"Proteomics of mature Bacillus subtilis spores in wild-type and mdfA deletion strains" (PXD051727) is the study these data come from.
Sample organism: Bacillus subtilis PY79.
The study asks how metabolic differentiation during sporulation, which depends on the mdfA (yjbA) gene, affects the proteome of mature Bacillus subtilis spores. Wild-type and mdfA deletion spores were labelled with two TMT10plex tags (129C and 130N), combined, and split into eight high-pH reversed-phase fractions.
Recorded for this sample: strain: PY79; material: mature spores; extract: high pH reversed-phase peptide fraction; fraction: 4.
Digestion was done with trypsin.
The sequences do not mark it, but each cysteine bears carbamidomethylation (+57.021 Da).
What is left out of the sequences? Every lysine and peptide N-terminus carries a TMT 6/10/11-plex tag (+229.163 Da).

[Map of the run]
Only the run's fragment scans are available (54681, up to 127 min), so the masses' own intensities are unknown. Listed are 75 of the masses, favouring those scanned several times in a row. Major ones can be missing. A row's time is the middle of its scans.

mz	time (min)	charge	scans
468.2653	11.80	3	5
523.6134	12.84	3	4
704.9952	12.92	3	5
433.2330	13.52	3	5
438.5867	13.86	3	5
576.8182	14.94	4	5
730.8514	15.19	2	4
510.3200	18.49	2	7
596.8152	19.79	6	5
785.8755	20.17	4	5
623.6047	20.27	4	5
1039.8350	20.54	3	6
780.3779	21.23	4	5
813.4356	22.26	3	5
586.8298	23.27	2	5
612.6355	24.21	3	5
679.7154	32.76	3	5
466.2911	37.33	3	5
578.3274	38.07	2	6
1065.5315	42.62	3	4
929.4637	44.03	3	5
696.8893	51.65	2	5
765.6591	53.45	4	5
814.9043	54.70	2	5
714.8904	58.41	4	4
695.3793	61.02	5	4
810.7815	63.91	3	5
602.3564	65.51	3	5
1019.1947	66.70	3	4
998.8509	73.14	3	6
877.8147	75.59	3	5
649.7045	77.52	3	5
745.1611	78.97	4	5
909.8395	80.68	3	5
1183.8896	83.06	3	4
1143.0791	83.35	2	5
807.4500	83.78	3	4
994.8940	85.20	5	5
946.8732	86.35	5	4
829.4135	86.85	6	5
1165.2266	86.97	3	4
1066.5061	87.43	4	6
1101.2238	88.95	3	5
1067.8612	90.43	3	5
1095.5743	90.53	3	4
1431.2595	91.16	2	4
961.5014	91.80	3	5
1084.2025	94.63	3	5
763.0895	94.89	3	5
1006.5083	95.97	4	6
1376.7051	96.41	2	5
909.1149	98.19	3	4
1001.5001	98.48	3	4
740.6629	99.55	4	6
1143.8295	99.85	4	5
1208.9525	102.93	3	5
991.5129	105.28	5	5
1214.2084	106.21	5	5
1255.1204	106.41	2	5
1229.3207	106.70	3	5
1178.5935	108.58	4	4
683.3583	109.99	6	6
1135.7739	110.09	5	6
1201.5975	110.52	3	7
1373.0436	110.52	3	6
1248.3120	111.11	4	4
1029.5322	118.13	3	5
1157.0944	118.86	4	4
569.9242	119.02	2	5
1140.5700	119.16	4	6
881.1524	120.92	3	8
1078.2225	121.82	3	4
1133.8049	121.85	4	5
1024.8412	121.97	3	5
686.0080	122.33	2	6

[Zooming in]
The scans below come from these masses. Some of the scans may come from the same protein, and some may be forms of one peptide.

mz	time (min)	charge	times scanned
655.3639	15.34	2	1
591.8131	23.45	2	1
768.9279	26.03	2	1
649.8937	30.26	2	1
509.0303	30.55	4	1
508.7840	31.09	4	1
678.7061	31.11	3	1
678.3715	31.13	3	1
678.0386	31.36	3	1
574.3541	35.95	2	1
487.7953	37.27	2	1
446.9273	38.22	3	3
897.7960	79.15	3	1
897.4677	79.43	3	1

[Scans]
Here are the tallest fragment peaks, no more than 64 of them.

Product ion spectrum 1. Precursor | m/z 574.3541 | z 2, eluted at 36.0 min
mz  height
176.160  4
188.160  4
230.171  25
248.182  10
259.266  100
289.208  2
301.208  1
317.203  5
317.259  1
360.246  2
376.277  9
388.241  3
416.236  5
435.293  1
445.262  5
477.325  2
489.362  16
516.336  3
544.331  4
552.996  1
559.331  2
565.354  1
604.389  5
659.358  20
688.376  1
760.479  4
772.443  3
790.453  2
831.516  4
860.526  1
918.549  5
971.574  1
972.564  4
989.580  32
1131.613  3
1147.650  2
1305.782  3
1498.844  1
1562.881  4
Fragment matches: y1 (376.277), y2 (489.362), y3 (604.389), y5 (760.479), y6 (831.516), b1 (317.203), b2 (388.241), b3 (445.262), b4 (544.331), b5 (659.358), b6 (772.443), a1 (289.208), a2 (360.246), a4 (516.336), p-H2O++ (565.354), tag ion (230.171)
Candidates, best first:
1. SAGVDLK	90%

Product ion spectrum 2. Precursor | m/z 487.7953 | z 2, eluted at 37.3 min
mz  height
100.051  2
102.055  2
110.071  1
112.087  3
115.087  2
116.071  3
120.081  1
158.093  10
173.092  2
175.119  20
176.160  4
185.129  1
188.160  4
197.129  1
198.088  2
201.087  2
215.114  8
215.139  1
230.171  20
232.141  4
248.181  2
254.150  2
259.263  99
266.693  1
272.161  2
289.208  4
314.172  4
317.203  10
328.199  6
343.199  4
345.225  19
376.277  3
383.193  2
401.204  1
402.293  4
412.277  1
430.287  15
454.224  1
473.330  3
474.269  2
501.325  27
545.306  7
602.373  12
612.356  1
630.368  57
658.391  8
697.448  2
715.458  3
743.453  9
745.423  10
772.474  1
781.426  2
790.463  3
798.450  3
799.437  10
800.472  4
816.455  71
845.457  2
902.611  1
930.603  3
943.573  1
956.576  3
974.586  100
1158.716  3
Fragment matches: y1 (175.119), y2 (232.141), y3 (345.225), y4 (474.269), y5 (545.306), y6 (658.391), b1 (317.203), b2 (430.287), b3 (501.325), b4 (630.368), b5 (743.453), b6 (800.472), y1-NH3 (158.093), y2-NH3 (215.114), y3-NH3 (328.199), b2-H2O (412.277), b4-H2O (612.356), a1 (289.208), a2 (402.293), a3 (473.330), a4 (602.373), a5 (715.458), a6 (772.474), p (974.586), internal LAE (314.172), immonium E (102.055), immonium R-NH3 (112.087), tag ion (230.171)
Candidates, best first:
1. SLAELGR	99%

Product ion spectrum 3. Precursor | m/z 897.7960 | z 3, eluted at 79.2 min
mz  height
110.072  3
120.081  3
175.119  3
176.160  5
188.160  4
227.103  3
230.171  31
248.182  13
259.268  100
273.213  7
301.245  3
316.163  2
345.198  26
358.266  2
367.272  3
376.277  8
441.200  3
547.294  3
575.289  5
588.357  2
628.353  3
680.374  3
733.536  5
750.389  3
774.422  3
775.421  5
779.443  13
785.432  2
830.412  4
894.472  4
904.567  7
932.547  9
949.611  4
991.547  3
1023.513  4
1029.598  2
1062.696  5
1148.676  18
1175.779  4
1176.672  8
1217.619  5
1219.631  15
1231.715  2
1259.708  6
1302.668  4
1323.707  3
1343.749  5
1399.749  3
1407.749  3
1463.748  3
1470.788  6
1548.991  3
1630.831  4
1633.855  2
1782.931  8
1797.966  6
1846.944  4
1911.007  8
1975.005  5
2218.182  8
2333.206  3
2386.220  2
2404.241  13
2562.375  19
Fragment matches: y1 (376.277), y5 (779.443), b3 (547.294), b5 (774.422), y1-H2O (358.266), y10-NH3 (1217.619), immonium H (110.072), tag ion (230.171), b5 M+1 (775.421)
Candidates, best first:
1. STEINHDM[+15.9949]LVAAAEAIAACTK via the M+1 peak	20%
2. M[+15.9949]LNVEDPETGEKLDDENIR	5%

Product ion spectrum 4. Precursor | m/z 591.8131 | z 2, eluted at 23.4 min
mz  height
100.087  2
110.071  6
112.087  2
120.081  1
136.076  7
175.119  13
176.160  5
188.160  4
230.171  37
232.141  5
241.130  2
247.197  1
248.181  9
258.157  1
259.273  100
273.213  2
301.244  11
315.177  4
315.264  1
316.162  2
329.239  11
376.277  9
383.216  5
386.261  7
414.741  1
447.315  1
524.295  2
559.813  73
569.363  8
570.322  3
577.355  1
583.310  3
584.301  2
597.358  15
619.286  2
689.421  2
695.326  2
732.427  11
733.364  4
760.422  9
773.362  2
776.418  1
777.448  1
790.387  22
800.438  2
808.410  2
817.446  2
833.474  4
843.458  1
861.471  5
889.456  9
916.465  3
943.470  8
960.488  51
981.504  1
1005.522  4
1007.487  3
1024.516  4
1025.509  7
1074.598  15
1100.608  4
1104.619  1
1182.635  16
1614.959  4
Fragment matches: y1 (175.119), b1 (329.239), b2 (386.261), b4 (597.358), b5 (760.422), b6 (861.471), y2-CH4SO (258.157), y6-CH4SO (733.364), y7-CH4SO (790.387), b6-H2O (843.458), a1 (301.244), a4 (569.363), a5 (732.427), a6 (833.474), p-CH4SO++ (559.813), immonium R-NH3 (112.087), immonium Y (136.076), tag ion (230.171)
Candidates, best first:
1. VGPNYTM[+15.9949]R	90%

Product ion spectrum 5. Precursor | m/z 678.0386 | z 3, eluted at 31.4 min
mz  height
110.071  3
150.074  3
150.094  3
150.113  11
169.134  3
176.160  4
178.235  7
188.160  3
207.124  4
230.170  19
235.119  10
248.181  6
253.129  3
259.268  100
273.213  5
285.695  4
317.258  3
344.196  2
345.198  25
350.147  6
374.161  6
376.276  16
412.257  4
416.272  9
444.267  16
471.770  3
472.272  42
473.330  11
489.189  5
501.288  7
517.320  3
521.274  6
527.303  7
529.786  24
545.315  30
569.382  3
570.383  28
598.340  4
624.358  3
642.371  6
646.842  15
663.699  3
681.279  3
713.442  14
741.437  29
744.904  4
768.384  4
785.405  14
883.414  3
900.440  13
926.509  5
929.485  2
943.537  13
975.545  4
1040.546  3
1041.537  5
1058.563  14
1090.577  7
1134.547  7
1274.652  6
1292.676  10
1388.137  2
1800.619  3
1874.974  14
Fragment matches: y1 (376.276), y2 (473.330), y3 (570.383), y3++ (285.695), y6 (943.537), y6++ (472.272), b1 (345.198), b2 (444.267), b3 (545.315), b4 (642.371), b5 (741.437), b7 (975.545), y6-NH3 (926.509), y7-NH3 (1040.546), b3-H2O (527.303), b4-H2O (624.358), a2 (416.272), a3 (517.320), a5 (713.442), internal PH-CO (207.124), internal PH (235.119), internal GCR (374.161), immonium H (110.071), tag ion (230.170)
Candidates, best first:
1. DVTPVPHNGCRPPK	90%

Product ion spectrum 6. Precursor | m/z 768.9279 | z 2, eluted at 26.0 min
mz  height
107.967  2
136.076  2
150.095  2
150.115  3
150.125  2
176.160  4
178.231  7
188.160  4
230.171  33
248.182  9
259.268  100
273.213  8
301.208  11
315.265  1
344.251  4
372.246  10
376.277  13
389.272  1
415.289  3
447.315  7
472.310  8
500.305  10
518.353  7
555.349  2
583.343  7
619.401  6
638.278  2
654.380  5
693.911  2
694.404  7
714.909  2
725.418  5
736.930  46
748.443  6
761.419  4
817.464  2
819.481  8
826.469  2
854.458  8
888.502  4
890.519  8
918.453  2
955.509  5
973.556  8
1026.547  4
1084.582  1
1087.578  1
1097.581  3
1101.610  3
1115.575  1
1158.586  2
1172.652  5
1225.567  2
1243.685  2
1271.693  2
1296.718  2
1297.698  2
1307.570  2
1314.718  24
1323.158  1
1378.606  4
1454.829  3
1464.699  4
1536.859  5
Fragment matches: y1 (376.277), y2 (447.315), y3 (518.353), y4 (619.401), y5 (748.443), y6 (819.481), y7 (890.519), b1 (301.208), b2 (372.246), b3 (500.305), b7 (918.453), y8-CH4SO (973.556), y9-CH4SO (1101.610), y10-CH4SO (1172.652), b4-CH4SO (583.343), b5-CH4SO (654.380), b6-CH4SO (725.418), b7-CH4SO (854.458), b8-CH4SO (955.509), b9-CH4SO (1026.547), b10-CH4SO (1097.581), a1 (273.213), a2 (344.251), a3 (472.310), p-CH4SO++ (736.930), p (1536.859), tag ion (230.171)
Candidates, best first:
1. AAQM[+15.9949]AAETAAK	99%

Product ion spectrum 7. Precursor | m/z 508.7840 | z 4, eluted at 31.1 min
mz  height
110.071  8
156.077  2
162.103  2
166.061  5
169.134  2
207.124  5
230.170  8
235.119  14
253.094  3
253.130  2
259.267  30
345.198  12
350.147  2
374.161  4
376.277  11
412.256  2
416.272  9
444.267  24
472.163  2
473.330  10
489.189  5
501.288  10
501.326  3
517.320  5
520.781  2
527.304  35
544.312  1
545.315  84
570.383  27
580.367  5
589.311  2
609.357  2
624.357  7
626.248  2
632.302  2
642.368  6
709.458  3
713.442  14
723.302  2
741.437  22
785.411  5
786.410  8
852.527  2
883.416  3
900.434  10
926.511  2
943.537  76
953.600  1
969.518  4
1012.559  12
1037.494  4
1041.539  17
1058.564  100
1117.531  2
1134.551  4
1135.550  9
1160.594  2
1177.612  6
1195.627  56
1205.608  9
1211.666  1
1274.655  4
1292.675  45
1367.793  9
The same neutral mass as scan 5, at another charge and at about the same time. Shared peaks include that scan's b2, b3, b4, b5, y1, y2, y3 and y6.
Fragment matches: y1 (376.277), y2 (473.330), y3 (570.383), y6 (943.537), b1 (345.198), b2 (444.267), b3 (545.315), b4 (642.368), b5 (741.437), y4-NH3 (709.458), y6-NH3 (926.511), y7-NH3++ (520.781), y8-NH3 (1177.612), y8-NH3++ (589.311), y9-NH3 (1274.655), b3-H2O (527.304), b4-H2O (624.357), a2 (416.272), a3 (517.320), a5 (713.442), internal PH-CO (207.124), internal PH (235.119), internal GCR (374.161), immonium H (110.071), tag ion (230.170)
Candidates, best first:
1. DVTPVPHNGCRPPK	99%

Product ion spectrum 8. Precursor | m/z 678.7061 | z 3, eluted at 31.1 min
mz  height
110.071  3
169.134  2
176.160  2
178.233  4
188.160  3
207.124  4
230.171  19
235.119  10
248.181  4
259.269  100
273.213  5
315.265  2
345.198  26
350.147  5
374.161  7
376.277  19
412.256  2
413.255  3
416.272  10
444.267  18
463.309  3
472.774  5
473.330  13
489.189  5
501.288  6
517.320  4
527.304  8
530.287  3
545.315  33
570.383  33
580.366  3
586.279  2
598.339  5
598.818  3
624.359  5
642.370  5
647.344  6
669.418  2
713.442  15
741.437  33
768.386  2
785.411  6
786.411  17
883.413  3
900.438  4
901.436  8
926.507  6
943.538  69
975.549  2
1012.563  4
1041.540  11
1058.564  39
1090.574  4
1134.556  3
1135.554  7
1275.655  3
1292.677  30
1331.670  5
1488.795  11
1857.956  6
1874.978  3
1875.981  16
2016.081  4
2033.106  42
Fragment matches: y1 (376.277), y2 (473.330), y3 (570.383), y6 (943.538), y7 (1058.564), y9 (1292.677), y11 (1488.795), b1 (345.198), b2 (444.267), b3 (545.315), b4 (642.370), b5 (741.437), b7 (975.549), b8 (1090.574), y6-NH3 (926.507), y7-NH3 (1041.540), y9-NH3 (1275.655), b3-H2O (527.304), b4-H2O (624.359), a2 (416.272), a3 (517.320), a5 (713.442), p (2033.106), internal PH-CO (207.124), internal PH (235.119), internal PHN[+0.9840] (350.147), internal GCR (374.161), internal N[+0.9840]GCR (489.189), immonium H (110.071), tag ion (230.171)
Candidates, best first:
1. DVTPVPHN[+0.9840]GCRPPK via the M+1 peak	90%

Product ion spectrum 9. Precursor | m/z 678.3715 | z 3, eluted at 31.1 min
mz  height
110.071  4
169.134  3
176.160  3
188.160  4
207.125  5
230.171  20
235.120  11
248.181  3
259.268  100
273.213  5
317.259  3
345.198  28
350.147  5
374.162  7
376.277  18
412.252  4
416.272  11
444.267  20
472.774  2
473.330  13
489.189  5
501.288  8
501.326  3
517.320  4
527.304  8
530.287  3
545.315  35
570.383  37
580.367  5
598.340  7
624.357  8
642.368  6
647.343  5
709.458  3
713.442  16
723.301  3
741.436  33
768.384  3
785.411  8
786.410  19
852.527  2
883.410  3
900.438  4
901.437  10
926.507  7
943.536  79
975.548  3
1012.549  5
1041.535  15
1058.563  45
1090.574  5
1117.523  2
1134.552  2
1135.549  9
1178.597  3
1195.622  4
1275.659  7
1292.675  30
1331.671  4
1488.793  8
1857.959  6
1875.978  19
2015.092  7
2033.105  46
Compared with scan 7, the neutral mass is about 0.99 Da heavier. The peaks in common include scan 7's b2, b3, b4, b5, y1, y2, y3 and y6.
Fragment matches: y1 (376.277), y2 (473.330), y3 (570.383), y6 (943.536), y7 (1058.563), y8 (1195.622), y9 (1292.675), y11 (1488.793), b1 (345.198), b2 (444.267), b3 (545.315), b4 (642.368), b5 (741.436), b7 (975.548), b8 (1090.574), y4-NH3 (709.458), y6-NH3 (926.507), y7-NH3 (1041.535), y8-NH3 (1178.597), y9-NH3 (1275.659), b3-H2O (527.304), b4-H2O (624.357), a2 (416.272), a3 (517.320), a5 (713.442), p (2033.105), internal PH-CO (207.125), internal PH (235.120), internal PHN[+0.9840] (350.147), internal GCR (374.162), internal N[+0.9840]GCR (489.189), internal PHN[+0.9840]GCR (723.301), immonium H (110.071), tag ion (230.171)
Candidates, best first:
1. DVTPVPHN[+0.9840]GCRPPK	99%

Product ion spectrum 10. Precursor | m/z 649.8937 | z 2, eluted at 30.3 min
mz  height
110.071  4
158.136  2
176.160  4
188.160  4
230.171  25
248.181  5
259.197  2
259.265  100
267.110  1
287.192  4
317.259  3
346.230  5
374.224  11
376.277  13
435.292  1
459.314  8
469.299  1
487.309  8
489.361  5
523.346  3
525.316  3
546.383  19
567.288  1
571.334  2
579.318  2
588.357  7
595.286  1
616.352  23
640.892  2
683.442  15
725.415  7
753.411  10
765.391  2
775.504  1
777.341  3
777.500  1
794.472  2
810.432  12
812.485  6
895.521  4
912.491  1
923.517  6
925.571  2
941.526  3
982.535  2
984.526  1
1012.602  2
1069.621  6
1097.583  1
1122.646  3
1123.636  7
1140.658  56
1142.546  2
Fragment matches: y1 (376.277), y2 (489.361), y3 (546.383), y4 (683.442), y5 (812.485), y6 (925.571), y7 (1012.602), b1 (287.192), b2 (374.224), b3 (487.309), b4 (616.352), b5 (753.411), b6 (810.432), b7 (923.517), y5-H2O (794.472), b3-H2O (469.299), a1 (259.197), a2 (346.230), a3 (459.314), a4 (588.357), a5 (725.415), a7 (895.521), p-H2O++ (640.892), immonium H (110.071), tag ion (230.171)
Candidates, best first:
1. GSIEHGLK	99%

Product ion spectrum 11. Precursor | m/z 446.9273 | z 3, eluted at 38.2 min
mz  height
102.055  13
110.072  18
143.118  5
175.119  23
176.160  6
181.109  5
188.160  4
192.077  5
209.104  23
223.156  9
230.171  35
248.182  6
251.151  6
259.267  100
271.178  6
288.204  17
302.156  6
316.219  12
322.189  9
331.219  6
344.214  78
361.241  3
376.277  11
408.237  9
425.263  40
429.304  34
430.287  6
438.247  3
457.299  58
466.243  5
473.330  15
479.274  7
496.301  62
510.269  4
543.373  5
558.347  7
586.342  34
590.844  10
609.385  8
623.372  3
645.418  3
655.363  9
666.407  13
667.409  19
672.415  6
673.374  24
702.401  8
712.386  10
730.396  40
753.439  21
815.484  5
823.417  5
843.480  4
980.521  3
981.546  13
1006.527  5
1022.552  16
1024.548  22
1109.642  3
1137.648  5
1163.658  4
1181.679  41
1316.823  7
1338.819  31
Fragment matches: y1 (175.119), y2 (288.204), y3 (425.263), y4 (496.301), y5 (609.385), y6 (666.407), y7 (753.439), b1 (344.214), b2 (457.299), b3 (586.342), b4 (673.374), b5 (730.396), b6 (843.480), y2-NH3 (271.178), y3-NH3 (408.237), y4-NH3 (479.274), b4-H2O (655.363), b5-H2O (712.386), a1 (316.219), a2 (429.304), a3 (558.347), a5 (702.401), a6 (815.484), internal AH-CO (181.109), internal AH (209.104), internal HI-CO (223.156), internal HI (251.151), internal IAH (322.189), immonium E (102.055), immonium H (110.072), tag ion (230.171)
Candidates, best first:
1. NIESGIAHIR	99%

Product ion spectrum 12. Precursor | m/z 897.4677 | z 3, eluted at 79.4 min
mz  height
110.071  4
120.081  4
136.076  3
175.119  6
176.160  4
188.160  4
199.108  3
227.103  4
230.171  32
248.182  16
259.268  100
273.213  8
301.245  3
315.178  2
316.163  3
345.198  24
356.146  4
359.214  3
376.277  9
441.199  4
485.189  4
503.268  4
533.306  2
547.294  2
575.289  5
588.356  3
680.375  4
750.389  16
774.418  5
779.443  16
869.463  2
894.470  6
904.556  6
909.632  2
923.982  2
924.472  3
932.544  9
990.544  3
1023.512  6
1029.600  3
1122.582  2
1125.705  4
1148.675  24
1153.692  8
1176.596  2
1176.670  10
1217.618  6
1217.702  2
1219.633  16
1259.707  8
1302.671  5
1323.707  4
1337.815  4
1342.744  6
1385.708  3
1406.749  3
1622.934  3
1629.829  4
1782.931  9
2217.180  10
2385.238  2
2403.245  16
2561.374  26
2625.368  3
Fragment matches: y1 (376.277), y5 (779.443), b3 (547.294), b5 (774.418), b10 (1385.708), y10-NH3 (1217.618), immonium H (110.071), tag ion (230.171)
Candidates, best first:
1. STEINHDM[+15.9949]LVAAAEAIAACTK	45%

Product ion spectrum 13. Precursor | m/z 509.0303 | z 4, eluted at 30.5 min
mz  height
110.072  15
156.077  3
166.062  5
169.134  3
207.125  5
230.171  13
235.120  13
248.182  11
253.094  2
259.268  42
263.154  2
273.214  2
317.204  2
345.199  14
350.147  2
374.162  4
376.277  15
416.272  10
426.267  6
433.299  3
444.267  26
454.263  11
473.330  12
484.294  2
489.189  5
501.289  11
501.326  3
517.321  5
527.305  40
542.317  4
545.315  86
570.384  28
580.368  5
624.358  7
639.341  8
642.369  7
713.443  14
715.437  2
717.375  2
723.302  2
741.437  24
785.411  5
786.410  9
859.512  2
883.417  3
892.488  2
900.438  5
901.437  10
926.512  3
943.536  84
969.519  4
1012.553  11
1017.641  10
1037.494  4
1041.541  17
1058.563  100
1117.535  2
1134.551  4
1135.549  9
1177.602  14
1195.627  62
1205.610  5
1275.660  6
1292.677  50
Same neutral mass as scan 9, in a different charge state. Recurring here: scan 9's b5, y1, y2, y3, y6, y7, y8 and y9.
Fragment matches: y1 (376.277), y2 (473.330), y3 (570.384), y6 (943.536), y7 (1058.563), y8 (1195.627), y9 (1292.677), b1 (345.199), b2 (444.267), b3 (545.315), b4 (642.369), b5 (741.437), y6-NH3 (926.512), y7-NH3 (1041.541), y9-NH3 (1275.660), b3-H2O (527.305), b4-H2O (624.358), a1 (317.204), a2 (416.272), a3 (517.321), a5 (713.443), internal PH-CO (207.125), internal PH (235.120), internal HN[+0.9840] (253.094), internal PHN[+0.9840] (350.147), internal GCR (374.162), internal N[+0.9840]GCR (489.189), internal PHN[+0.9840]GCR (723.302), immonium H (110.072), tag ion (230.171)
Candidates, best first:
1. DVTPVPHN[+0.9840]GCRPPK	99%

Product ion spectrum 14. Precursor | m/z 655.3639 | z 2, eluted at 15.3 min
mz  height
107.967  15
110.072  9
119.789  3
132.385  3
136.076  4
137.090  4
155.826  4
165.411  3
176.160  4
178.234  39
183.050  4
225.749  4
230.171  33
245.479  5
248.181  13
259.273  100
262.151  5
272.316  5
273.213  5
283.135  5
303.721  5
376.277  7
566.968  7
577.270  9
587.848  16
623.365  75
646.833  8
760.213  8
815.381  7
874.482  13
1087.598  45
Fragment matches: none made
Candidates, best first: unknown

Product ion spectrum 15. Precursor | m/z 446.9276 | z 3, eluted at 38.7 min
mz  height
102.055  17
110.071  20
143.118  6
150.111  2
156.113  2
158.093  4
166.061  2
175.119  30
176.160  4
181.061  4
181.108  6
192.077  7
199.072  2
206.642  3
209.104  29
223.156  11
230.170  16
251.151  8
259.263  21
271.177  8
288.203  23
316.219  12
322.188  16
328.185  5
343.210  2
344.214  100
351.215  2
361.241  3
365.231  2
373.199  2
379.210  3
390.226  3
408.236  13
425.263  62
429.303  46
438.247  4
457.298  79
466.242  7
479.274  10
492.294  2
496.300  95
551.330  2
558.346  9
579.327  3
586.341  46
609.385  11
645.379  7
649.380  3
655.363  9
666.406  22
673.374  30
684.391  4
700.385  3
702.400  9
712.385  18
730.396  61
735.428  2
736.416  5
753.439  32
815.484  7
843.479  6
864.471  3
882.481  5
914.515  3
Same precursor as scan 11 and at about the same time. Shared peaks include that scan's b6, y1, y2, y3, y4, y5, y6 and y7.
Fragment matches: y1 (175.119), y2 (288.203), y3 (425.263), y4 (496.300), y5 (609.385), y6 (666.406), y7 (753.439), y8 (882.481), b1 (344.214), b2 (457.298), b3 (586.341), b4 (673.374), b5 (730.396), b6 (843.479), b7 (914.515), y1-NH3 (158.093), y2-NH3 (271.177), y3-NH3 (408.236), y4-NH3 (479.274), y6-NH3 (649.380), y7-H2O (735.428), y7-NH3 (736.416), y8-H2O (864.471), b4-H2O (655.363), b5-H2O (712.385), a1 (316.219), a2 (429.303), a3 (558.346), a4 (645.379), a5 (702.400), a6 (815.484), internal AH-CO (181.108), internal AH (209.104), internal HI-CO (223.156), internal HI (251.151), internal IAH (322.188), internal GIAH (379.210), immonium E (102.055), immonium H (110.071), tag ion (230.170)
Candidates, best first:
1. NIESGIAHIR	99%

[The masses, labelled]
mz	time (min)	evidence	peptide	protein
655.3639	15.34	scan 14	unknown	-
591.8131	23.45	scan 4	VGPNYTM[+15.9949]R	mleA
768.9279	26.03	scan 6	AAQM[+15.9949]AAETAAK	rpsK
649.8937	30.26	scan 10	GSIEHGLK	rpsK
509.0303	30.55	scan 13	DVTPVPHN[+0.9840]GCRPPK	rpsK
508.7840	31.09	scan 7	DVTPVPHNGCRPPK	rpsK
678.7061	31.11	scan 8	DVTPVPHN[+0.9840]GCRPPK via the M+1 peak	rpsK
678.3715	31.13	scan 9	DVTPVPHN[+0.9840]GCRPPK	rpsK
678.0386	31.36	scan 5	DVTPVPHNGCRPPK	rpsK
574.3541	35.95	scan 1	SAGVDLK	mleA
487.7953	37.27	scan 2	SLAELGR	mleA
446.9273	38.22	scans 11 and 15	NIESGIAHIR	rpsK
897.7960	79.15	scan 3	STEINHDM[+15.9949]LVAAAEAIAACTK via the M+1 peak (only a guess)	mleA, if the peptide is right
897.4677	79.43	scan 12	STEINHDM[+15.9949]LVAAAEAIAACTK (only a guess)	mleA, if the peptide is right

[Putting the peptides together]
- Scans 1, 2 and 4: 3 peptides of NAD-dependent malic enzyme 1 (mleA, P54572). These scans cover residues 43-50, 104-110 and 253-259 of its 439 residues. Scans 3 and 12 may belong here too.
- Scans 5, 6, 7, 8, 9, 10, 11, 13 and 15: 4 peptides of Small ribosomal subunit protein uS11 (rpsK, P04969). These scans cover residues 17-26, 64-82 and 114-127 of its 131 residues.